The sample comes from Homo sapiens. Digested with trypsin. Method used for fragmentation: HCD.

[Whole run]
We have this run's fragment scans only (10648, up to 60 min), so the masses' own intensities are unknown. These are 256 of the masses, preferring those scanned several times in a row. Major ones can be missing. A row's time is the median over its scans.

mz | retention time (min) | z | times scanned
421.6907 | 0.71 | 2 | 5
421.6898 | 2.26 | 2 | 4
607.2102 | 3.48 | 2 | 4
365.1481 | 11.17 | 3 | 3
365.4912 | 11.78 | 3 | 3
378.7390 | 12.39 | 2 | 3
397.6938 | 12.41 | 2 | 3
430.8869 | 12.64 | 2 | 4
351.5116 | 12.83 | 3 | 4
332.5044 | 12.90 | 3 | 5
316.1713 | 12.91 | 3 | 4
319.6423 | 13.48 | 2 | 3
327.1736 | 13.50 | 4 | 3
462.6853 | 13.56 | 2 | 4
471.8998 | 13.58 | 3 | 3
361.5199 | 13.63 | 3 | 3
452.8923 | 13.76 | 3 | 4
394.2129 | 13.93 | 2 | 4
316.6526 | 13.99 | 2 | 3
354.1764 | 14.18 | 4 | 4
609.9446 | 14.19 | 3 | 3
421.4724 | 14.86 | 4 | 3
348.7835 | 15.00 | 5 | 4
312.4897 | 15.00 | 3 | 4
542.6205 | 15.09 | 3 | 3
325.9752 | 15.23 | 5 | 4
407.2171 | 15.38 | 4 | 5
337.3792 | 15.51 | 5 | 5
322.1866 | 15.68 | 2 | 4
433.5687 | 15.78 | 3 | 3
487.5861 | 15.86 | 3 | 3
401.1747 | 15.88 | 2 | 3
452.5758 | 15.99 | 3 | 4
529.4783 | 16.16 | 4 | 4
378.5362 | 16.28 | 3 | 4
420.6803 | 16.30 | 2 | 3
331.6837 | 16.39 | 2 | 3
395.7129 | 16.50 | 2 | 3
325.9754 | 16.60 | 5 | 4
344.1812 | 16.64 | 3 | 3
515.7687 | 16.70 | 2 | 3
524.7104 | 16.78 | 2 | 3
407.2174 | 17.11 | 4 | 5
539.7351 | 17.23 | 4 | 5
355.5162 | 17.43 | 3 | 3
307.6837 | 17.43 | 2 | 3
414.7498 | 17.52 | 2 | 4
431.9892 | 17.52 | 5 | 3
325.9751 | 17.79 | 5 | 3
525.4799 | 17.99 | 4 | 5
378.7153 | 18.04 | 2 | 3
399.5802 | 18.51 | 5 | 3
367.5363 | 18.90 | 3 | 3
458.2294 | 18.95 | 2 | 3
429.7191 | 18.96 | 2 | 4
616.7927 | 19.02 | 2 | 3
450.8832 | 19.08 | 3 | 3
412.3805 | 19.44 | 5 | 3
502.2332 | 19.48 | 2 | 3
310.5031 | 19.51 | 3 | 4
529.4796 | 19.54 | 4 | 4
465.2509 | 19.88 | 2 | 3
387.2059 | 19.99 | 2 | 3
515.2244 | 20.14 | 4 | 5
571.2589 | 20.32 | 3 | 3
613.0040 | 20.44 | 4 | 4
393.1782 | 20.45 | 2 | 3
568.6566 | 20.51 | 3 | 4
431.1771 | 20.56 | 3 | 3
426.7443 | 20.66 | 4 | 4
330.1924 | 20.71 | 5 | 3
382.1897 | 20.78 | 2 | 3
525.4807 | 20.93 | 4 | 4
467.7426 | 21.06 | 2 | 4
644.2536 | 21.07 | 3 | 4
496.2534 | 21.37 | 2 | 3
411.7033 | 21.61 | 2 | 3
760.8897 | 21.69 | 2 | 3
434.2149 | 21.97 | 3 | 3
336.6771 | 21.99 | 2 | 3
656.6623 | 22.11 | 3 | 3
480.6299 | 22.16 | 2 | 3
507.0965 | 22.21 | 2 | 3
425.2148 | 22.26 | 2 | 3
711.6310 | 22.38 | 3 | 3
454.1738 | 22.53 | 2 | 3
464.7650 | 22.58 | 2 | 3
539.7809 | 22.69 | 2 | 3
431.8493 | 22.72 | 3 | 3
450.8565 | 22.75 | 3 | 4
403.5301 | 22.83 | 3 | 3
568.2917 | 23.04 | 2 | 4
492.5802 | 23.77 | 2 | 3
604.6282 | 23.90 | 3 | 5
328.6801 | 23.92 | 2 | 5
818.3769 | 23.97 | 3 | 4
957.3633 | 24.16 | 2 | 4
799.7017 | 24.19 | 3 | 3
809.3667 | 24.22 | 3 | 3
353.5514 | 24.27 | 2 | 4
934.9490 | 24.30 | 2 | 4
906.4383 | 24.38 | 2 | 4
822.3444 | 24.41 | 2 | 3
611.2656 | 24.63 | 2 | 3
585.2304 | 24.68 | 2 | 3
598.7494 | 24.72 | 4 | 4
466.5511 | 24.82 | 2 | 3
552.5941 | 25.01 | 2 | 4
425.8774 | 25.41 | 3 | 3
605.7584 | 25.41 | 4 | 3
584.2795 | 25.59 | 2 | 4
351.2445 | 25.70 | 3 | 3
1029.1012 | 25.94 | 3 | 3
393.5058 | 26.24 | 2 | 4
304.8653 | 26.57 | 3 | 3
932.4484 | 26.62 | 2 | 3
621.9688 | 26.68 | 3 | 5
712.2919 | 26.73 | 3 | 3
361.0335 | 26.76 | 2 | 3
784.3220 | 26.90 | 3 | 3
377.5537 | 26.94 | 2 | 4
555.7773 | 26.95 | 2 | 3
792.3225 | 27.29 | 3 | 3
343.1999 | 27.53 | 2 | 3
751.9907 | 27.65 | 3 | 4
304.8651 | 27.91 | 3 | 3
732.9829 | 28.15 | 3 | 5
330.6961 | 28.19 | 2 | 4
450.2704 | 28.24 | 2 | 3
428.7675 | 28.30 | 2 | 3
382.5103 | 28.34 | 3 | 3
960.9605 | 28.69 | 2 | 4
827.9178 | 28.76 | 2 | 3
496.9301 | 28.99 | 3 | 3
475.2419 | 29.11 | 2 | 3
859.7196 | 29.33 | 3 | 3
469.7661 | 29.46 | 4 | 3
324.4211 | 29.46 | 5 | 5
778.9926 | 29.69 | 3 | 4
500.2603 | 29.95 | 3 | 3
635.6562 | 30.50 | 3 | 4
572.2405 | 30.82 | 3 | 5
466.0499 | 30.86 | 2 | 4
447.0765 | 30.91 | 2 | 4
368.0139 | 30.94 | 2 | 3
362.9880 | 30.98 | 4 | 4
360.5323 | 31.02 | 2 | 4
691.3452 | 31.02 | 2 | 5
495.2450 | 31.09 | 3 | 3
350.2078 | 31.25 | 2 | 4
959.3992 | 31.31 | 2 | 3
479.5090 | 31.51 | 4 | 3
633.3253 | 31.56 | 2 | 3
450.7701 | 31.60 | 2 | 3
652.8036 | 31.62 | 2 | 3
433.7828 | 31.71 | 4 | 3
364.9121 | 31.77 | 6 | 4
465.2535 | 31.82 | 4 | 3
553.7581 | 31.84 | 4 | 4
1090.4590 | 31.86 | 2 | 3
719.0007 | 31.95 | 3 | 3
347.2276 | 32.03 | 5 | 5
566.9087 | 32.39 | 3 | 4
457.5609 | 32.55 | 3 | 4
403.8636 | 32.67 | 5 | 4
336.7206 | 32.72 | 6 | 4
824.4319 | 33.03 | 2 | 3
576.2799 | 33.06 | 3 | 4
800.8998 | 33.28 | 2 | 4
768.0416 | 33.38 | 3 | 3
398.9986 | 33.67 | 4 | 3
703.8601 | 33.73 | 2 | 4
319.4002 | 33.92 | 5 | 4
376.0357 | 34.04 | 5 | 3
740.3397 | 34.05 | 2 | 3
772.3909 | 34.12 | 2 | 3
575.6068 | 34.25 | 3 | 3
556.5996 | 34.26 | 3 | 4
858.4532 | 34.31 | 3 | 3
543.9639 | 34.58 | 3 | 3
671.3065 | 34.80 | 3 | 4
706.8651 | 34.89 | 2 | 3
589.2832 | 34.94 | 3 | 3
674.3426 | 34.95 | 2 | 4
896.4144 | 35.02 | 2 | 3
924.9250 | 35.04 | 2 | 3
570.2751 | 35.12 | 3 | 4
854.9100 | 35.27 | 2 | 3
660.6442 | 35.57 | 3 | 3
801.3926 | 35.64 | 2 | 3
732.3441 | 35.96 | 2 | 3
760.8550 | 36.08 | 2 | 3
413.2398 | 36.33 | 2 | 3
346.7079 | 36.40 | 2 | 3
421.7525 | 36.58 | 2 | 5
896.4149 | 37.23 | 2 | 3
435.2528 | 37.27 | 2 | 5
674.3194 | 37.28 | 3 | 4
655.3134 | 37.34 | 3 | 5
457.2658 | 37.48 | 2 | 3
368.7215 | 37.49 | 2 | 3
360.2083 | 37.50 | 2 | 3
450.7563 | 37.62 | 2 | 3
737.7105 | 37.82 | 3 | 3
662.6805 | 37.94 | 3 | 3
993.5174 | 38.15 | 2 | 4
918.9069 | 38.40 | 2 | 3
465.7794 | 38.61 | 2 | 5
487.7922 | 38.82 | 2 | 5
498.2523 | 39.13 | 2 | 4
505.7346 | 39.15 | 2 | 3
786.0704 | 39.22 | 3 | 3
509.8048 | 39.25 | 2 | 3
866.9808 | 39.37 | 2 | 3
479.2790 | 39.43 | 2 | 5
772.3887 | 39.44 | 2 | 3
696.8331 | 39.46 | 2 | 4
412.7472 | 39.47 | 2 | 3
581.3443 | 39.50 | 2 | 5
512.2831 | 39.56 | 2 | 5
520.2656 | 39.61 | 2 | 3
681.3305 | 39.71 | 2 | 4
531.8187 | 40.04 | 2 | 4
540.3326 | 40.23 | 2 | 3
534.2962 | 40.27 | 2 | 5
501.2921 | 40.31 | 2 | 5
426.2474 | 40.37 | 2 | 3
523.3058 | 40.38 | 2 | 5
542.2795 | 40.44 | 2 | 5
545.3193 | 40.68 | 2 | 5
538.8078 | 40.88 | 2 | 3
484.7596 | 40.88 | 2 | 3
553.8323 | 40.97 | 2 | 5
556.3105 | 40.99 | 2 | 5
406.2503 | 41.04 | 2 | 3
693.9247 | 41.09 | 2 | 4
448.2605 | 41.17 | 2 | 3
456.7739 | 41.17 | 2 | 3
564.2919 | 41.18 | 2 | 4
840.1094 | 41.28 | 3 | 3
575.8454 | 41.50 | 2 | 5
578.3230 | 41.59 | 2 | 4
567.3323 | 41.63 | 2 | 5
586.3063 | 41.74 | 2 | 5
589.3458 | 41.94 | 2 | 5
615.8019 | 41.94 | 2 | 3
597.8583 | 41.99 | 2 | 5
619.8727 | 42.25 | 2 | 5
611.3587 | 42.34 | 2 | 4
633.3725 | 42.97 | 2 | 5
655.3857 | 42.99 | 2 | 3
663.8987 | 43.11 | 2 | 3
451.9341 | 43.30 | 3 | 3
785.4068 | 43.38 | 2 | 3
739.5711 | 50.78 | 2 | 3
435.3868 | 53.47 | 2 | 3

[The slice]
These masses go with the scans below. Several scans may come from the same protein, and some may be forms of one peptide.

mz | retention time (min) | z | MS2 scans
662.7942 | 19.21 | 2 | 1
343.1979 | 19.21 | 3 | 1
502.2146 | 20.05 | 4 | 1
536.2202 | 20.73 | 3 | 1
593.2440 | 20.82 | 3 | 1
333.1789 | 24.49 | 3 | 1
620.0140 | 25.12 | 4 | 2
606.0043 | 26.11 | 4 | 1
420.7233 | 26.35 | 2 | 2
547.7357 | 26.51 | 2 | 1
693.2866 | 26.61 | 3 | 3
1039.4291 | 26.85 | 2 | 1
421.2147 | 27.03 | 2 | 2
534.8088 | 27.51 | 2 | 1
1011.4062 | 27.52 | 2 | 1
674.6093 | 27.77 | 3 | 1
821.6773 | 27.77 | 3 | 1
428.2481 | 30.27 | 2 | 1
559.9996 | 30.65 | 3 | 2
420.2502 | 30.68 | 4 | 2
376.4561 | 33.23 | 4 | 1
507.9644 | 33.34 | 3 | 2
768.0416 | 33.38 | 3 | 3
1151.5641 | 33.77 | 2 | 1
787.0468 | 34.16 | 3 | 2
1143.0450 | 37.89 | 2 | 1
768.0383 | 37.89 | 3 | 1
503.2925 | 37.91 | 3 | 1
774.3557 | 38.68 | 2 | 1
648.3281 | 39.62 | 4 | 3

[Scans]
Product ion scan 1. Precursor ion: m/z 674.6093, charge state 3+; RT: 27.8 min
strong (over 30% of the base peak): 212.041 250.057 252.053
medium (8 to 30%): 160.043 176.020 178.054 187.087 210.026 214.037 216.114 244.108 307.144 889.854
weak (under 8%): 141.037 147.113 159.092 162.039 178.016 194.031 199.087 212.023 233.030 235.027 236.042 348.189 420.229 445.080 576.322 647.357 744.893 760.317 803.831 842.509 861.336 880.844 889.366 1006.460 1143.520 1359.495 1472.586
Leading candidate: GWGN(deam)SDC(cam)THDEDAGVIC(cam)K
Certainty: moderate
Alternative assignments: GWGNSDC(cam)THDEDAGVIC(cam)K at M+1 (very weak)
The extra dalton could be deamidation or an isotope peak.
From: Lysyl oxidase homolog 3 (LOXL3, P58215)
Ion assignments for the leading candidate: 889.85 [y16(2+)] | 216.11 [a2] | 244.11 [b2] | 307.14 [y2] | 803.83 [y14(2+)] | 861.34 [y15(2+)] | 420.23 [y3] | 647.36 [y6] | 159.09 [imm W] | 880.84 [y16-18(2+)] | 147.11 [y1] | 1006.46 [y9] | 576.32 [y5] | 1143.52 [y10] | 760.32 [y13(2+)]

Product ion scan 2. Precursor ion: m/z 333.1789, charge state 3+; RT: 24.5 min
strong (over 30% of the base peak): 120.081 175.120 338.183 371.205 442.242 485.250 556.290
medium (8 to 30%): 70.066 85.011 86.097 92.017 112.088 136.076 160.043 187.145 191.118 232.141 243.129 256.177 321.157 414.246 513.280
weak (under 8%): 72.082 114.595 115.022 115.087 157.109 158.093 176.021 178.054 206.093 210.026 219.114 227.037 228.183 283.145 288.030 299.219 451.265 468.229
Leading candidate: RVN(deam)AAFYR
Certainty: very strong
From: Lysyl oxidase homolog 3 (LOXL3, P58215)
Ion assignments: 442.24 [b4] | 371.21 [b3] | 120.08 [imm F] | 485.25 [y3] | 338.18 [y2] | 556.29 [y4] | 175.12 [y1] | 513.28 [b5] | 191.12 [AF-28 internal] | 321.16 [y2-17] | 136.08 [imm Y] | 243.13 [y3(2+)] | 414.25 [a4] | 256.18 [b2] | 112.09 [imm R-17] | 158.09 [y1-17] | 157.11 [y1-18] | 219.11 [AF internal] | 72.08 [imm V] | 468.23 [y3-17] | 228.18 [a2]

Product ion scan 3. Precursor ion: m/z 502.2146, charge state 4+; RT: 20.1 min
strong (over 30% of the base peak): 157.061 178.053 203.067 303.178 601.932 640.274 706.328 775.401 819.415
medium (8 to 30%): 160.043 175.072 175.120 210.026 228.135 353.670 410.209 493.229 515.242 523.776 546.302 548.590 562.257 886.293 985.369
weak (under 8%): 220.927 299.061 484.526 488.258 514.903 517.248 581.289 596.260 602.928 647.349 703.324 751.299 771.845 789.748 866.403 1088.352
Leading candidate: SDC(cam)THDEDAGVIC(cam)KDQR
Certainty: very strong
From: Lysyl oxidase homolog 3 (LOXL3, P58215)
Ion assignments: 303.18 [y2] | 706.33 [y5] | 601.93 [y15(3+)] | 640.27 [y16(3+)] | 203.07 [b2] | 819.42 [y6] | 175.07 [a2] | 228.14 [AGV internal] | 410.21 [y6(2+)] | 546.30 [y4] | 353.67 [y5(2+)] | 523.78 [y9(2+)] | 175.12 [y1] | 548.59 [y14(3+)] | 488.26 [y8(2+)] | 514.90 [y13(3+)] | 517.25 [IC(cam)KD internal] | 771.85 [y13(2+)] | 581.29 [y10(2+)] | 1088.35 [b10] | 703.32 [y12(2+)]

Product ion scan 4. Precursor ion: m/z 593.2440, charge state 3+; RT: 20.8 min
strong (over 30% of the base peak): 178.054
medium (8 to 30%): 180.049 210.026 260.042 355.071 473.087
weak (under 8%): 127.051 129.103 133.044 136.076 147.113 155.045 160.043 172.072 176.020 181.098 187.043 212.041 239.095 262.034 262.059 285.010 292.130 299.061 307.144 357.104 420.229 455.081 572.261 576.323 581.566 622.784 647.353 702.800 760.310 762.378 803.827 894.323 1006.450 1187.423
Leading candidate: GNSDC(cam)THDEDAGVIC(cam)K
Certainty: very strong
From: Lysyl oxidase homolog 3 (LOXL3, P58215)
Ion assignments: 307.14 [y2] | 803.83 [y14(2+)] | 172.07 [b2] | 420.23 [y3] | 576.32 [y5] | 155.05 [b2-17] | 760.31 [y13(2+)] | 702.80 [y12(2+)] | 647.35 [y6] | 133.04 [imm C(cam)] | 129.10 [y1-18] | 147.11 [y1] | 1006.45 [y9] | 572.26 [y10(2+)] | 357.10 [b4-17] | 622.78 [y11(2+)] | 762.38 [y7]

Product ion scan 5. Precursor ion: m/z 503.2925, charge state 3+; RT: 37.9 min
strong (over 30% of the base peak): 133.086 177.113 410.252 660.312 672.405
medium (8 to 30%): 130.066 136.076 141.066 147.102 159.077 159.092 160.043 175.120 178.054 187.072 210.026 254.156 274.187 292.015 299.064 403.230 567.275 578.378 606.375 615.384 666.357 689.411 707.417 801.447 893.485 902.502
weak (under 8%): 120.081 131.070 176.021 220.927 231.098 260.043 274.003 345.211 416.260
Leading candidate: (carb)-RPLPVTEGLVEVR
Certainty: strong
From: Lysyl oxidase homolog 3 (LOXL3, P58215)
Ion assignments: 410.25 [b3] | 672.41 [y6] | 606.38 [b5] | 274.19 [y2] | 801.45 [y7] | 254.16 [b4(2+)] | 175.12 [y1] | 902.50 [y8] | 893.49 [b8] | 403.23 [y3] | 578.38 [a5] | 689.41 [b6-18] | 707.42 [b6] | 615.38 [y5] | 345.21 [b6-18(2+)]

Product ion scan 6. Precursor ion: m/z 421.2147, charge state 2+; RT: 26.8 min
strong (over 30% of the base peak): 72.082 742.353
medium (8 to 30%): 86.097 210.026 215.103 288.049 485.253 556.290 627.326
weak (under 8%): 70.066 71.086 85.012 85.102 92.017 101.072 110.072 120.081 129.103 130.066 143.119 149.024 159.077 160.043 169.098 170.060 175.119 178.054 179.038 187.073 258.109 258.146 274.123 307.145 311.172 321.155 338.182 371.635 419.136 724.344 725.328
Against scan 2, this peptide measures about 156.10 Da lighter. The peaks in common include that scan's y1, y2, y3 and y4. Shifted by that mass: that scan's b3 to 215.10 (b2 here).
Leading candidate: VN(deam)AAFYR
Certainty: very strong
From: Lysyl oxidase homolog 3 (LOXL3, P58215)
Ion assignments: 72.08 [imm V] | 742.35 [y6] | 556.29 [y4] | 627.33 [y5] | 485.25 [y3] | 215.10 [b2] | 175.12 [y1] | 120.08 [imm F] | 187.07 [N(deam)A internal] | 159.08 [N(deam)A-28 internal] | 725.33 [y6-17] | 338.18 [y2] | 321.16 [y2-17] | 258.11 [N(deam)AA internal] | 258.15 [a3]

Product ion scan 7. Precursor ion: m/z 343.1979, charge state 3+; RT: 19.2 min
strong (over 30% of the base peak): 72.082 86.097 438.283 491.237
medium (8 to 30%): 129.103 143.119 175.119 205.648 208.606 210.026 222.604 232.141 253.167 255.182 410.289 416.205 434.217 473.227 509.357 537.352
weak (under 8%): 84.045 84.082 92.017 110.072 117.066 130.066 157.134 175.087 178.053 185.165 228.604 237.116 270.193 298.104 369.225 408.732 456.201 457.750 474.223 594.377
Leading candidate: IRPAVGW(ox)GR
Certainty: strong
From: Lysyl oxidase homolog 3 (LOXL3, P58215)
Ion assignments: 72.08 [imm V] | 438.28 [b4] | 491.24 [y4] | 86.10 [imm L/I] | 232.14 [y2] | 473.23 [y4-18] | 410.29 [a4] | 253.17 [b2-17] | 175.12 [y1] | 509.36 [a5] | 416.21 [y3-18] | 434.22 [y3] | 537.35 [b5] | 270.19 [b2] | 594.38 [b6] | 457.75 [y8(2+)]

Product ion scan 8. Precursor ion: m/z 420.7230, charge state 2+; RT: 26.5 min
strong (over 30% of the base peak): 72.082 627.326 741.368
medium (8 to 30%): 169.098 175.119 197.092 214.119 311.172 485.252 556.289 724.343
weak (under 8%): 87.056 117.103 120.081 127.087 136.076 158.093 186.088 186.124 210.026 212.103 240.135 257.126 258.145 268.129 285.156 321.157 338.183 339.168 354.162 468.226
Relative to scan 6, this peptide measures about 0.98 Da lighter. The peaks in common include scan 6's y1, y2, y3, y4 and y5. Shifted by that mass: that scan's b2 to 214.12, y6 to 741.37.
Leading candidate: VNAAFYR
Certainty: very strong
From: Lysyl oxidase homolog 3 (LOXL3, P58215)
Ion assignments: 72.08 [imm V] | 627.33 [y5] | 741.37 [y6] | 485.25 [y3] | 214.12 [b2] | 556.29 [y4] | 197.09 [b2-17] | 724.34 [y6-17] | 175.12 [y1] | 285.16 [b3] | 338.18 [y2] | 321.16 [y2-17] | 186.12 [a2] | 158.09 [y1-17] | 186.09 [NA internal] | 268.13 [b3-17] | 468.23 [y3-17] | 339.17 [b4-17] | 120.08 [imm F] | 136.08 [imm Y] | 257.13 [NAA internal] | 87.06 [imm N]

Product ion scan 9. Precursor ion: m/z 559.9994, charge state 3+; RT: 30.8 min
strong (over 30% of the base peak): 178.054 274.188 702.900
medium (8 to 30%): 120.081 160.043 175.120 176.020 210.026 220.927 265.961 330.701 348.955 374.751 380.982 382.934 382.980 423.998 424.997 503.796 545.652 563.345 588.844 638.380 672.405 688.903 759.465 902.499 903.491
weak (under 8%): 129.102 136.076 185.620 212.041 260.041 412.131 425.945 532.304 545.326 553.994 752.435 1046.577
Compared with scan 5, this peptide measures about 170.12 Da heavier. Shared peaks include that scan's y1, y2, y6 and y8.
Leading candidate: GRRPLPVTEGLVEVR
Certainty: very strong
From: Lysyl oxidase homolog 3 (LOXL3, P58215)
Ion assignments: 702.90 [b13(2+)] | 274.19 [y2] | 175.12 [y1] | 672.41 [y6] | 902.50 [y8] | 588.84 [b11(2+)] | 563.35 [b5-17] | 503.80 [b9(2+)] | 330.70 [b6-17(2+)] | 638.38 [b12(2+)] | 759.47 [b7-17] | 185.62 [b3(2+)] | 532.30 [b10(2+)] | 752.44 [b14(2+)] | 553.99 [precursor-18(3+)] | 1046.58 [b10-17]

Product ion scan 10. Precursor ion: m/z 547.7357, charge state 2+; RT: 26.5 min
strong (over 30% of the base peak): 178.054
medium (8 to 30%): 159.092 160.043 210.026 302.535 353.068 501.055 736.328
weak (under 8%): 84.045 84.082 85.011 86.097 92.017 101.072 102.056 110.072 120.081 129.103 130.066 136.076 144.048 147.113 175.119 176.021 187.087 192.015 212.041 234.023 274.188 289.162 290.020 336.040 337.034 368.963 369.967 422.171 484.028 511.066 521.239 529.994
Leading candidate: DGWSQVC(cam)DK
Certainty: moderate
From: Lysyl oxidase homolog 3 (LOXL3, P58215), if the peptide is right
Ion assignments: 159.09 [imm W] | 736.33 [y6] | 84.05 [imm Q-17] | 129.10 [y1-18] | 422.17 [y3] | 101.07 [imm Q] | 84.08 [imm K-17] | 521.24 [y4] | 147.11 [y1]

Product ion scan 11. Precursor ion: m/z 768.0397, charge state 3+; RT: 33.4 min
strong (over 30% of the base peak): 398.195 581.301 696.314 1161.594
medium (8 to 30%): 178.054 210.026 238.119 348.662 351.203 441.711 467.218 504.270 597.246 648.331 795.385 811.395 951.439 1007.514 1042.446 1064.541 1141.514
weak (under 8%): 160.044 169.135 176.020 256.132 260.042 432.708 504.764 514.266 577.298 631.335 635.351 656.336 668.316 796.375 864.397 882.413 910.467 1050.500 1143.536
Leading candidate: C(cam)PGGGPAVVSC(cam)VPGPVYAASSGQK
Certainty: strong
From: Lysyl oxidase homolog 3 (LOXL3, P58215)
Ion assignments: 1161.59 [y12] | 581.30 [y12(2+)] | 696.31 [b8] | 795.39 [b9] | 1141.51 [b12] | 811.40 [y8] | 1064.54 [y11] | 1042.45 [b11] | 648.33 [y7] | 1007.51 [y10] | 597.25 [b7] | 351.20 [VPGP internal] | 864.40 [b10-18] | 882.41 [b10] | 577.30 [y6] | 514.27 [PGPVY internal] | 668.32 [a8] | 910.47 [y9]

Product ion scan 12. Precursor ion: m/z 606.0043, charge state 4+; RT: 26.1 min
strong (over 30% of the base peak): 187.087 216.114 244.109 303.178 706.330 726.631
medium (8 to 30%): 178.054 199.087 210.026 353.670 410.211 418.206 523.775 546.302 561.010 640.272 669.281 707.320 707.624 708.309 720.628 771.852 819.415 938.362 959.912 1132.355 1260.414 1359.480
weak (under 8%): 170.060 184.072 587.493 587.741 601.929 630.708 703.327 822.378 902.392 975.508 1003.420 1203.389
Compared with scan 3, this peptide measures about 415.16 Da heavier. Recurring here: that scan's y5(2+), y6, y6(2+), y9(2+), y12(2+), y13(2+), y15(3+) and y16(3+).
Leading candidate: GWGN(deam)SDC(cam)THDEDAGVIC(cam)KDQR
Certainty: moderate
Alternative assignments: GWGNSDC(cam)THDEDAGVIC(cam)KDQR at M+1 (very weak)
The extra dalton could be deamidation or an isotope peak.
From: Lysyl oxidase homolog 3 (LOXL3, P58215)
Ion assignments for the leading candidate: 216.11 [a2] | 303.18 [y2] | 726.63 [y19(3+)] | 244.11 [b2] | 706.33 [y5] | 819.42 [y6] | 669.28 [y17(3+)] | 938.36 [b17(2+)] | 523.78 [y9(2+)] | 410.21 [y6(2+)] | 707.62 [y18(3+)] | 1260.41 [b11] | 771.85 [y13(2+)] | 640.27 [y16(3+)] | 546.30 [y4] | 353.67 [y5(2+)] | 418.21 [y3] | 959.91 [y16(2+)] | 902.39 [y15(2+)] | 601.93 [y15(3+)] | 822.38 [y14(2+)] | 1003.42 [y17(2+)] | 630.71 [b11(2+)] | 703.33 [y12(2+)] | 975.51 [y8]

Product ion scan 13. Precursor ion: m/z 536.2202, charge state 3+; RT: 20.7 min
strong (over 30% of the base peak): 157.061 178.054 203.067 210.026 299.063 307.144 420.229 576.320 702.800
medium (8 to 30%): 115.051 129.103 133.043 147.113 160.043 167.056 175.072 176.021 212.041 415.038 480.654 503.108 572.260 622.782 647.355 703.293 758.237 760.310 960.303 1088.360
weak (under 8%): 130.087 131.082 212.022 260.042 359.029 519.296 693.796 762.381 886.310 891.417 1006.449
Relative to scan 4, the neutral mass is about 171.07 Da lighter. Shared peaks include that scan's y5, y6, y7, y9, y10(2+), y11(2+), y12(2+) and y13(2+).
Leading candidate: SDC(cam)THDEDAGVIC(cam)K
Certainty: very strong
From: Lysyl oxidase homolog 3 (LOXL3, P58215)
Ion assignments: 576.32 [y5] | 420.23 [y3] | 307.14 [y2] | 702.80 [y12(2+)] | 203.07 [b2] | 175.07 [a2] | 133.04 [imm C(cam)] | 129.10 [y1-18] | 760.31 [y13(2+)] | 572.26 [y10(2+)] | 960.30 [b8] | 147.11 [y1] | 647.36 [y6] | 1088.36 [b10] | 622.78 [y11(2+)] | 480.65 [b8(2+)] | 762.38 [y7] | 1006.45 [y9] | 519.30 [y4] | 130.09 [y1-17] | 891.42 [y8] | 693.80 [y12-18(2+)]

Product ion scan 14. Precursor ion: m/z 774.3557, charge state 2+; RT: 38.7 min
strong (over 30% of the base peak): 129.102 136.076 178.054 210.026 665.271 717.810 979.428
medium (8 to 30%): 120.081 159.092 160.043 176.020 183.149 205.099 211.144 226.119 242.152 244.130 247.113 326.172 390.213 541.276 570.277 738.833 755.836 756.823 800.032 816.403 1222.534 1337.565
Leading candidate: LPDGWSQVC(cam)DKGW
Certainty: very strong
From: Lysyl oxidase homolog 3 (LOXL3, P58215)
Ion assignments: 717.81 [y12(2+)] | 979.43 [y8] | 665.27 [y5] | 1337.57 [y11] | 390.21 [y3] | 1222.53 [y10] | 211.14 [b2] | 183.15 [a2] | 159.09 [imm W] | 205.10 [y1] | 326.17 [b3]

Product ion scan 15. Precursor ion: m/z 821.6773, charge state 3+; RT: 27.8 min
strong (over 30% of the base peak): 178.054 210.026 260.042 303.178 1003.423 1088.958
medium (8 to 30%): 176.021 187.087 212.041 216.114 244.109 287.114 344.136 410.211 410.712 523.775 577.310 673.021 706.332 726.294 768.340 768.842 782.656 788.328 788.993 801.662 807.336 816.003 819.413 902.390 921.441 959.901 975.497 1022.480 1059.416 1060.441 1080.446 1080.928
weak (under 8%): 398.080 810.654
Against scan 3, this peptide measures about 457.18 Da heavier. The peaks in common include that scan's y2, y5, y6, y6(2+) and y9(2+).
Leading candidate: (carb)-GWGNSDC(cam)THDEDAGVIC(cam)KDQR
Certainty: moderate
From: Lysyl oxidase homolog 3 (LOXL3, P58215), if the peptide is right
Ion assignments: 303.18 [y2] | 1088.96 [y19(2+)] | 1003.42 [y17(2+)] | 706.33 [y5] | 819.41 [y6] | 1080.93 [b19(2+)] | 1060.44 [y18(2+)] | 244.11 [WG internal] | 816.00 [precursor-17(3+)] | 788.33 [y20(3+)] | 287.11 [b2] | 959.90 [y16(2+)] | 1080.45 [y19-17(2+)] | 216.11 [WG-28 internal] | 523.78 [y9(2+)] | 902.39 [y15(2+)] | 410.21 [y6(2+)] | 344.14 [b3] | 975.50 [y8]

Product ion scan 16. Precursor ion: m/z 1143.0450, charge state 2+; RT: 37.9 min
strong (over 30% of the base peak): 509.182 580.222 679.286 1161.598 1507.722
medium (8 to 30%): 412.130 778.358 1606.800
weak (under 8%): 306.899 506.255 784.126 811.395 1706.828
Leading candidate: C(pyrocam)PGGGPAVVSC(cam)VPGPVYAASSGQK
Certainty: very weak
From: Lysyl oxidase homolog 3 (LOXL3, P58215), if the peptide is right
Ion assignments: 1161.60 [y12] | 580.22 [b7] | 679.29 [b8] | 509.18 [b6] | 1507.72 [y15] | 412.13 [b5] | 778.36 [b9] | 1606.80 [y16] | 811.40 [y8] | 506.26 [y5]

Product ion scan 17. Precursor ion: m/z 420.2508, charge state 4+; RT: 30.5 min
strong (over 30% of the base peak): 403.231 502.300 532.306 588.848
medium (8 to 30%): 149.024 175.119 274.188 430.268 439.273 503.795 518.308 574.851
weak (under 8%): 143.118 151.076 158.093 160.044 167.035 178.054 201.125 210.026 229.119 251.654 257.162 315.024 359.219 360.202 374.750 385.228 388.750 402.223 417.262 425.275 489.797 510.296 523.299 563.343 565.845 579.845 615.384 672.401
Same neutral mass as scan 9, at another charge and at about the same time. Shared peaks include scan 9's b9(2+), b10(2+), b11(2+), y1, y2 and y6.
Leading candidate: GRRPLPVTEGLVEVR
Certainty: very strong
From: Lysyl oxidase homolog 3 (LOXL3, P58215)
Ion assignments: 532.31 [b10(2+)] | 403.23 [y3] | 502.30 [y4] | 588.85 [b11(2+)] | 274.19 [y2] | 503.80 [b9(2+)] | 430.27 [b8-18(2+)] | 175.12 [y1] | 439.27 [b8(2+)] | 251.65 [y4(2+)] | 388.75 [b7(2+)] | 523.30 [b10-18(2+)] | 672.40 [y6] | 229.12 [VE internal] | 579.85 [b11-18(2+)] | 201.13 [VT internal] | 615.38 [y5] | 158.09 [y1-17] | 563.34 [b5-17] | 257.16 [y2-17]

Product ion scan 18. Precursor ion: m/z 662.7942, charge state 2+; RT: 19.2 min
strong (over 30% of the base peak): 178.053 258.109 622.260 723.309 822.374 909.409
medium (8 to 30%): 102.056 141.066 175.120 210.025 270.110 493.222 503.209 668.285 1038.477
Leading candidate: GTEQSVTEC(cam)ASR
Certainty: very strong
From: Lysyl oxidase homolog 3 (LOXL3, P58215)
Ion assignments: 723.31 [y6] | 909.41 [y8] | 822.37 [y7] | 258.11 [EQ internal] | 622.26 [y5] | 270.11 [b3-18] | 493.22 [y4] | 102.06 [imm E] | 175.12 [y1] | 141.07 [b2-18] | 503.21 [b5]

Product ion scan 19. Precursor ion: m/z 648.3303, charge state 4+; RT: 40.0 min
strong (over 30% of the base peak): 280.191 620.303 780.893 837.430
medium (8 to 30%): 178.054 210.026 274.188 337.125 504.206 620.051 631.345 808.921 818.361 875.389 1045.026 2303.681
Leading candidate: LPGFSDSNVIEVEH(cam)HLQVEEVR
Certainty: very weak
Alternative assignments: LPGFSDSNVIEVEHH(cam)LQVEEVR (very weak); LPGFSDSNVIEVE(cam)HHLQVEEVR (very weak); LPGFSDSNVIE(cam)VEHHLQVEEVR (very weak)
The fragments leave the site open.
From: Lysyl oxidase homolog 3 (LOXL3, P58215), if the peptide is right
Ion assignments for the leading candidate: 780.89 [y12(2+)] | 837.43 [y13(2+)] | 274.19 [y2] | 631.35 [y5] | 818.36 [b8] | 504.21 [PGFSD internal] | 1045.03 [y17(2+)]

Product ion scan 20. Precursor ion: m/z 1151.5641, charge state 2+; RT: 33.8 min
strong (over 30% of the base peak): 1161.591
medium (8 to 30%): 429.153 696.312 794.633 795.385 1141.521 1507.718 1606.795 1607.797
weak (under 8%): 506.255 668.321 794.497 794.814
Same neutral mass as scan 11, at another charge and at about the same time. Recurring here: scan 11's b8, b9, b12 and y12.
Leading candidate: C(cam)PGGGPAVVSC(cam)VPGPVYAASSGQK
Certainty: weak
From: Lysyl oxidase homolog 3 (LOXL3, P58215), if the peptide is right
Ion assignments: 1161.59 [y12] | 1607.80 [y16 13C] | 1141.52 [b12] | 1507.72 [y15] | 795.39 [b9] | 1606.80 [y16] | 696.31 [b8] | 429.15 [b5] | 668.32 [a8] | 506.26 [y5]

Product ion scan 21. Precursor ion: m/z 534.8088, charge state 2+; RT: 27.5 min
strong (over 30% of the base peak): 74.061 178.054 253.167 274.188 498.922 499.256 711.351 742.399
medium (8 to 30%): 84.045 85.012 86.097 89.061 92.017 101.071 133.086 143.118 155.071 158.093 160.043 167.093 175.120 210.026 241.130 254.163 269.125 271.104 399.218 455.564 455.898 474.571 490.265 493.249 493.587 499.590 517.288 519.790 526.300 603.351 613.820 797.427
Leading candidate: (cam)-IRPAVGWGR
Certainty: very weak
From: Lysyl oxidase homolog 3 (LOXL3, P58215), if the peptide is right
Ion assignments: 742.40 [y7] | 86.10 [imm L/I] | 175.12 [y1] | 143.12 [a1] | 158.09 [y1-17] | 526.30 [precursor-17(2+)]

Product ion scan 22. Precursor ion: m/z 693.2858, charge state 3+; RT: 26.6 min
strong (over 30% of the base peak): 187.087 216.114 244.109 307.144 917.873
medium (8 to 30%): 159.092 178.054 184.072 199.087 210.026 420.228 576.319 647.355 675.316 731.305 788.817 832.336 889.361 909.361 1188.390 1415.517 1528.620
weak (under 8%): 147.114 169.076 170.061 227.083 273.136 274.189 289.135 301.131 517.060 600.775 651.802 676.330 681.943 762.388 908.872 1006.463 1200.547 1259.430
Compared with scan 4, the neutral mass is about 300.13 Da heavier. Recurring here: that scan's y1, y2, y3, y5, y6, y7 and y9.
Leading candidate: GWGNSDC(cam)TH(cam)DEDAGVIC(cam)K
Certainty: strong
From: Lysyl oxidase homolog 3 (LOXL3, P58215)
Ion assignments: 917.87 [y16(2+)] | 216.11 [a2] | 244.11 [b2] | 307.14 [y2] | 832.34 [y14(2+)] | 420.23 [y3] | 647.36 [y6] | 889.36 [y15(2+)] | 159.09 [imm W] | 788.82 [y13(2+)] | 909.36 [y16-17(2+)] | 731.31 [y12(2+)] | 576.32 [y5] | 147.11 [y1] | 1006.46 [y9] | 273.14 [a3] | 301.13 [b3] | 289.14 [y2-18] | 1200.55 [y10] | 908.87 [y16-18(2+)] | 600.78 [y10(2+)] | 762.39 [y7]

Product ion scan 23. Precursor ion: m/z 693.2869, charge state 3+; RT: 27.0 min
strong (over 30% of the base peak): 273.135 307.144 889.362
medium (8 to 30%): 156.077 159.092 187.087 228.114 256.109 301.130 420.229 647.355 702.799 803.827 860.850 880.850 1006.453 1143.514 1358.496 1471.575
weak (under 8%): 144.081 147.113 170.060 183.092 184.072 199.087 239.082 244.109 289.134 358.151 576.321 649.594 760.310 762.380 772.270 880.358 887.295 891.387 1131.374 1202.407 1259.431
Same precursor as scan 22 and at about the same time. A modification may sit on another residue here, which would move the fragments between the two sites. Recurring here: that scan's y1, y2, y3, y5, y6, y7 and y9.
Leading candidate: (cam)-GWGNSDC(cam)THDEDAGVIC(cam)K
Certainty: moderate
From: Lysyl oxidase homolog 3 (LOXL3, P58215), if the peptide is right
Ion assignments: 273.14 [a2] | 889.36 [y16(2+)] | 307.14 [y2] | 159.09 [imm W] | 301.13 [b2] | 420.23 [y3] | 880.85 [y16-17(2+)] | 803.83 [y14(2+)] | 860.85 [y15(2+)] | 647.36 [y6] | 1006.45 [y9] | 702.80 [y12(2+)] | 1143.51 [y10] | 760.31 [y13(2+)] | 880.36 [y16-18(2+)] | 147.11 [y1] | 576.32 [y5] | 289.13 [y2-18] | 358.15 [b3] | 244.11 [WG internal] | 762.38 [y7]

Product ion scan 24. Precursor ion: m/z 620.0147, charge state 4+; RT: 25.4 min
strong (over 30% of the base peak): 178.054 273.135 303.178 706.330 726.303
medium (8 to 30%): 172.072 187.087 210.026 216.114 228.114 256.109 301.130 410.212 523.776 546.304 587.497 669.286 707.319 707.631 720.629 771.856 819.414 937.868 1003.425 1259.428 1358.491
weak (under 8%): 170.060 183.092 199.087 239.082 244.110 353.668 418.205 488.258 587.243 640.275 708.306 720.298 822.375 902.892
Against scan 22, the neutral mass is about 399.19 Da heavier. Shifted by that mass: that scan's y1 to 546.30 (y4 here), y2 to 706.33 (y5 here), y3 to 819.41 (y6 here).
Leading candidate: (cam)-GWGNSDC(cam)THDEDAGVIC(cam)KDQR
Certainty: weak
Alternative assignments: GWGNSD(cam)C(cam)THDEDAGVIC(cam)KDQR (very weak)
The fragments leave the site open.
From: Lysyl oxidase homolog 3 (LOXL3, P58215), if the peptide is right
Ion assignments for the leading candidate: 273.14 [a2] | 303.18 [y2] | 726.30 [y19(3+)] | 706.33 [y5] | 819.41 [y6] | 301.13 [b2] | 523.78 [y9(2+)] | 410.21 [y6(2+)] | 669.29 [y17(3+)] | 1003.43 [y17(2+)] | 216.11 [WG-28 internal] | 172.07 [GN internal] | 771.86 [y13(2+)] | 546.30 [y4] | 244.11 [WG internal] | 353.67 [y5(2+)] | 418.21 [y3] | 822.38 [y14(2+)] | 640.28 [y16(3+)] | 488.26 [y8(2+)]

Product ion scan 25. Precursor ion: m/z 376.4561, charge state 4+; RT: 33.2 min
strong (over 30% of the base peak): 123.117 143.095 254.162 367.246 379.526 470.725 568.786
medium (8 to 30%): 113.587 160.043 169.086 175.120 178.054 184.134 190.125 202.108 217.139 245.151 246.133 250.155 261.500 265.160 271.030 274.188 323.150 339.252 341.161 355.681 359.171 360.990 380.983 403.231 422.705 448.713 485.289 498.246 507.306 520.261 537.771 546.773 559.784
Compared with scan 5, the neutral mass is about 5.06 Da lighter. The peaks in common include scan 5's y1, y2 and y3.
Leading candidate: RPLPVTEGLVEVR, carrying a calcium ion in place of two protons (+37.947 Da) at an undetermined site
Certainty: strong
From: Lysyl oxidase homolog 3 (LOXL3, P58215)
Ion assignments: 367.25 [b3] | 254.16 [b2] | 470.73 [y8(2+)] | 568.79 [y10(2+)] | 520.26 [y9(2+)] | 175.12 [y1] | 274.19 [y2] | 403.23 [y3] | 559.78 [y10-18(2+)] | 339.25 [a3]

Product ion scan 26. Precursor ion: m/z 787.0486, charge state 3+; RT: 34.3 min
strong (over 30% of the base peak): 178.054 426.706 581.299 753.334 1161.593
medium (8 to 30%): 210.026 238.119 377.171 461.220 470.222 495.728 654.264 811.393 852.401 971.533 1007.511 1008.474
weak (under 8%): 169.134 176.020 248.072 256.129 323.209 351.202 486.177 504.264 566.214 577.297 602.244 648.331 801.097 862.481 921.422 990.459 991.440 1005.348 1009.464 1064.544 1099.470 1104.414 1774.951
Leading candidate: (cam)-C(cam)PGGGPAVVSC(cam)VPGPVYAASSGQK
Certainty: very weak
From: Lysyl oxidase homolog 3 (LOXL3, P58215), if the peptide is right
Ion assignments: 1161.59 [y12] | 753.33 [b8] | 581.30 [y12(2+)] | 654.26 [b7] | 852.40 [b9] | 811.39 [y8] | 1007.51 [y10] | 1064.54 [y11] | 504.26 [y10(2+)] | 648.33 [y7] | 921.42 [b10-18] | 1099.47 [b11] | 248.07 [SC(cam) internal] | 486.18 [b5] | 351.20 [VPGP internal] | 577.30 [y6]

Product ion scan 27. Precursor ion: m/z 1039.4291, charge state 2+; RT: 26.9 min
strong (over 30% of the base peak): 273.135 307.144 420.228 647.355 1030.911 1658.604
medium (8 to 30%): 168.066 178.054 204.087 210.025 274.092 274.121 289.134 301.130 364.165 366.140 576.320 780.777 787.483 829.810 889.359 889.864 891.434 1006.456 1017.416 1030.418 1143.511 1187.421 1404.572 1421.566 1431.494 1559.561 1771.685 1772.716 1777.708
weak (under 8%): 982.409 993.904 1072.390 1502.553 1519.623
The same neutral mass as scan 22, at another charge and at about the same time. A modification may sit on another residue here, which would move the fragments between the two sites. Shared peaks include that scan's y2, y3, y5, y6 and y9.
Leading candidate: (cam)-GWGNSDC(cam)THDEDAGVIC(cam)K
Certainty: weak
From: Lysyl oxidase homolog 3 (LOXL3, P58215), if the peptide is right
Ion assignments: 307.14 [y2] | 420.23 [y3] | 647.36 [y6] | 1030.91 [precursor-17(2+)] | 273.14 [a2] | 1658.60 [b15] | 1771.69 [b16] | 889.86 [y16(2+) 13C] | 301.13 [b2] | 889.36 [y16(2+)] | 1006.46 [y9] | 1143.51 [y10] | 1777.71 [y16] | 1030.42 [precursor-18(2+)] | 891.43 [y8] | 1431.49 [b12] | 1187.42 [b10] | 1404.57 [y12] | 289.13 [y2-18] | 576.32 [y5] | 1559.56 [b14] | 274.12 [IC(cam) internal] | 829.81 [b15(2+)] | 1519.62 [y13] | 1502.55 [b13] | 1072.39 [b9] | 982.41 [y17(2+)]

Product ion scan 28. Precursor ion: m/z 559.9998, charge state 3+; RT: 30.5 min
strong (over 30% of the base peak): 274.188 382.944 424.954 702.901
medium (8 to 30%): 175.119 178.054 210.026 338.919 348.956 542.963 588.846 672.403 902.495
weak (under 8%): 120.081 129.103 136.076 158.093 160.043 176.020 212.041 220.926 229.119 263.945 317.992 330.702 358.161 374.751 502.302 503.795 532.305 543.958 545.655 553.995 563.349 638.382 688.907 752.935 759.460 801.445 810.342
The same precursor as scan 9 and at about the same time. The peaks in common include that scan's b10(2+), b11(2+), b12(2+), b13(2+), y1, y2, y6 and y8.
Leading candidate: GRRPLPVTEGLVEVR
Certainty: very strong
From: Lysyl oxidase homolog 3 (LOXL3, P58215)
Ion assignments: 702.90 [b13(2+)] | 274.19 [y2] | 672.40 [y6] | 175.12 [y1] | 902.50 [y8] | 588.85 [b11(2+)] | 554.00 [precursor-18(3+)] | 330.70 [b6-17(2+)] | 638.38 [b12(2+)] | 503.80 [b9(2+)] | 801.45 [y7] | 532.31 [b10(2+)] | 502.30 [y4] | 158.09 [y1-17] | 759.46 [b7-17] | 229.12 [VE internal]

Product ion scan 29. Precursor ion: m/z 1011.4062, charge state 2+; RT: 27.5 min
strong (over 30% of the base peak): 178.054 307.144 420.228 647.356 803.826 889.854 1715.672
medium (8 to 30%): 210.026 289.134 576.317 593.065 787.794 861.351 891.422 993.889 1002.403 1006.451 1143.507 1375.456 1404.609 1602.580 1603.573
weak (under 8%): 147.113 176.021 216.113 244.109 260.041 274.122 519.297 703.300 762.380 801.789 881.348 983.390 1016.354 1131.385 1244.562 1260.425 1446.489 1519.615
Against scan 22, this peptide measures about 56.04 Da lighter. The peaks in common include that scan's b2, y1, y2, y3, y5, y6, y7 and y9. Shifted by that mass, divided by the ion's charge: scan 22's y15(2+) to 861.35, y16(2+) to 889.85.
Leading candidate: GWGN(deam)SDC(cam)THDEDAGVIC(cam)K
Certainty: very strong
From: Lysyl oxidase homolog 3 (LOXL3, P58215)
Ion assignments: 307.14 [y2] | 889.85 [y16(2+)] | 803.83 [y14(2+)] | 420.23 [y3] | 647.36 [y6] | 1715.67 [b16] | 1002.40 [precursor-18(2+)] | 1603.57 [b15 13C] | 861.35 [y15(2+)] | 1375.46 [b12] | 1602.58 [b15] | 1006.45 [y9] | 1143.51 [y10] | 576.32 [y5] | 289.13 [y2-18] | 1404.61 [y12] | 891.42 [y8] | 147.11 [y1] | 274.12 [IC(cam) internal] | 1260.43 [b11] | 1131.39 [b10] | 244.11 [b2] | 1016.35 [b9] | 881.35 [y16-17(2+)] | 1446.49 [b13] | 1244.56 [y11] | 1519.62 [y13] | 801.79 [b15(2+)] | 216.11 [a2] | 519.30 [y4] | 762.38 [y7]

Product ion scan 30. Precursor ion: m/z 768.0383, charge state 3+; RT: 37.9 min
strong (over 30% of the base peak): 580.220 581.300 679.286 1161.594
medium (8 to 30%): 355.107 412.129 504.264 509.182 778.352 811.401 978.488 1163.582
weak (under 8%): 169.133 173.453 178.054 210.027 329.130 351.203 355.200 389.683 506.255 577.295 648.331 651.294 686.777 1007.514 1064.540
The same precursor as scan 11, but 5 min later. Shared peaks include scan 11's y6, y7, y8, y10, y11, y12 and y12(2+).
Leading candidate: C(cam)PGGGPAVVSC(cam)VPGPVYAASSGQK
Certainty: strong
From: Lysyl oxidase homolog 3 (LOXL3, P58215)
Ion assignments: 1161.59 [y12] | 581.30 [y12(2+)] | 811.40 [y8] | 504.26 [y10(2+)] | 648.33 [y7] | 1007.51 [y10] | 1064.54 [y11] | 351.20 [VPGP internal] | 577.30 [y6] | 506.26 [y5]

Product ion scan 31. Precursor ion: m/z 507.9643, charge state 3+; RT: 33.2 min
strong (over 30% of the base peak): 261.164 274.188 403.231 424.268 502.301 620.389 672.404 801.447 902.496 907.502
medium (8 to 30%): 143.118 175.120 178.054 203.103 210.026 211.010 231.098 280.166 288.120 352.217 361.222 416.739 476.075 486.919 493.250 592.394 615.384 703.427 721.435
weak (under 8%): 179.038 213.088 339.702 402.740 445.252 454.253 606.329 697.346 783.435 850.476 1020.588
Against scan 5, this peptide measures about 14.02 Da heavier. The peaks in common include scan 5's y1, y2, y3, y5, y6, y7 and y8. Moved by the same mass, divided by the ion's charge: that scan's b3 to 424.27, b4(2+) to 261.16, b5 to 620.39, b6 to 721.44, b8 to 907.50.
Leading candidate: (cam)-RPLPVTEGLVEVR
Certainty: moderate
From: Lysyl oxidase homolog 3 (LOXL3, P58215), if the peptide is right
Ion assignments: 424.27 [b3] | 672.40 [y6] | 620.39 [b5] | 502.30 [y4] | 403.23 [y3] | 274.19 [y2] | 261.16 [b4(2+)] | 801.45 [y7] | 907.50 [b8] | 902.50 [y8] | 703.43 [b6-18] | 721.44 [b6] | 592.39 [a5] | 615.38 [y5] | 175.12 [y1] | 352.22 [b6-18(2+)] | 231.10 [TE internal] | 416.74 [b7-18(2+)] | 203.10 [TE-28 internal] | 288.12 [TEG internal] | 361.22 [b6(2+)] | 783.44 [y7-18] | 850.48 [b7] | 1020.59 [b9] | 213.09 [TE-18 internal] | 454.25 [b8(2+)] | 445.25 [b8-18(2+)]

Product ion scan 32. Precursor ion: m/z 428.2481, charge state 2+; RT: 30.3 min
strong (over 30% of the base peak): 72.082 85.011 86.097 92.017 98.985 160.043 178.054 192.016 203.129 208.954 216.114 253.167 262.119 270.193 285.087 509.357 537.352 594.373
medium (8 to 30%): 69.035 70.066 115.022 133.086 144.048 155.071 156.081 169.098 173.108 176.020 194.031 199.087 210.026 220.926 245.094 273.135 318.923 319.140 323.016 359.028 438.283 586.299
Against scan 7, the neutral mass is about 172.09 Da lighter. The peaks in common include scan 7's b2, b4, b5 and b6. Shifted by that mass: that scan's y3 to 262.12 (y2 here), y4 to 319.14 (y3 here).
Leading candidate: IRPAVGWG
Certainty: strong
From: Lysyl oxidase homolog 3 (LOXL3, P58215)
Ion assignments: 594.37 [b6] | 86.10 [imm L/I] | 537.35 [b5] | 262.12 [y2] | 253.17 [b2-17] | 72.08 [imm V] | 509.36 [a5] | 270.19 [b2] | 70.07 [imm P] | 319.14 [y3] | 586.30 [y6] | 438.28 [b4]

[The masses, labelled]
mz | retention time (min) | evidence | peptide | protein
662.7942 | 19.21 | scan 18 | GTEQSVTEC(cam)ASR | LOXL3
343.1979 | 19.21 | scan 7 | IRPAVGW(ox)GR | LOXL3
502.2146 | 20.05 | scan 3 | SDC(cam)THDEDAGVIC(cam)KDQR | LOXL3
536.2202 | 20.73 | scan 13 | SDC(cam)THDEDAGVIC(cam)K | LOXL3
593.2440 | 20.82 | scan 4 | GNSDC(cam)THDEDAGVIC(cam)K | LOXL3
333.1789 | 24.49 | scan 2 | RVN(deam)AAFYR | LOXL3
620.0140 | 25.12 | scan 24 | (cam)-GWGNSDC(cam)THDEDAGVIC(cam)KDQR (uncertain) | LOXL3, if the peptide is right
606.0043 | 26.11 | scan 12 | GWGN(deam)SDC(cam)THDEDAGVIC(cam)KDQR (uncertain) | LOXL3
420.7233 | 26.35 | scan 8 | VNAAFYR | LOXL3
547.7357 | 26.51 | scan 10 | DGWSQVC(cam)DK (uncertain) | LOXL3, if the peptide is right
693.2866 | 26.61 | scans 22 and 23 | GWGNSDC(cam)TH(cam)DEDAGVIC(cam)K | LOXL3
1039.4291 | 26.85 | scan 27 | (cam)-GWGNSDC(cam)THDEDAGVIC(cam)K (uncertain) | LOXL3, if the peptide is right
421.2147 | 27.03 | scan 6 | VN(deam)AAFYR | LOXL3
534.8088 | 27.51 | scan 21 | (cam)-IRPAVGWGR (only a guess) | LOXL3, if the peptide is right
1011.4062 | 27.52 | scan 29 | GWGN(deam)SDC(cam)THDEDAGVIC(cam)K | LOXL3
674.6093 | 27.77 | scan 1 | GWGN(deam)SDC(cam)THDEDAGVIC(cam)K (uncertain) | LOXL3
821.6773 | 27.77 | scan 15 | (carb)-GWGNSDC(cam)THDEDAGVIC(cam)KDQR (uncertain) | LOXL3, if the peptide is right
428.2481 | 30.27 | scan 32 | IRPAVGWG | LOXL3
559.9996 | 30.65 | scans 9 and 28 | GRRPLPVTEGLVEVR | LOXL3
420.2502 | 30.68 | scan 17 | GRRPLPVTEGLVEVR | LOXL3
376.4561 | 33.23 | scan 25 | RPLPVTEGLVEVR plus a calcium ion in place of two protons (+37.947 Da), site not determined | LOXL3
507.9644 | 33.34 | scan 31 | (cam)-RPLPVTEGLVEVR (uncertain) | LOXL3, if the peptide is right
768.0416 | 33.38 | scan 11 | C(cam)PGGGPAVVSC(cam)VPGPVYAASSGQK | LOXL3
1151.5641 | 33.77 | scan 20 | C(cam)PGGGPAVVSC(cam)VPGPVYAASSGQK (uncertain) | LOXL3, if the peptide is right
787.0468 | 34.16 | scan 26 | (cam)-C(cam)PGGGPAVVSC(cam)VPGPVYAASSGQK (only a guess) | LOXL3, if the peptide is right
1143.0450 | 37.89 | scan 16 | C(pyrocam)PGGGPAVVSC(cam)VPGPVYAASSGQK (only a guess) | LOXL3, if the peptide is right
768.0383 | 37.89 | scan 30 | C(cam)PGGGPAVVSC(cam)VPGPVYAASSGQK | LOXL3
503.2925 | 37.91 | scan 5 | (carb)-RPLPVTEGLVEVR | LOXL3
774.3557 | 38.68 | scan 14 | LPDGWSQVC(cam)DKGW | LOXL3
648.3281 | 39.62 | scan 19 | LPGFSDSNVIEVEH(cam)HLQVEEVR (only a guess) | LOXL3, if the peptide is right

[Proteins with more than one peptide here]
- Scans 1, 2, 3, 4, 5, 6, 7, 8, 9, 11, 12, 13, 14, 17, 18, 22, 25, 28, 29, 30 and 32: 14 peptides of Lysyl oxidase homolog 3 (LOXL3, P58215). These scans cover residues 116-148, 171-205, 224-231 and 271-294 of its 753 residues. Scans 10, 15, 16, 19, 20, 21, 23, 24, 26, 27 and 31 may belong here too.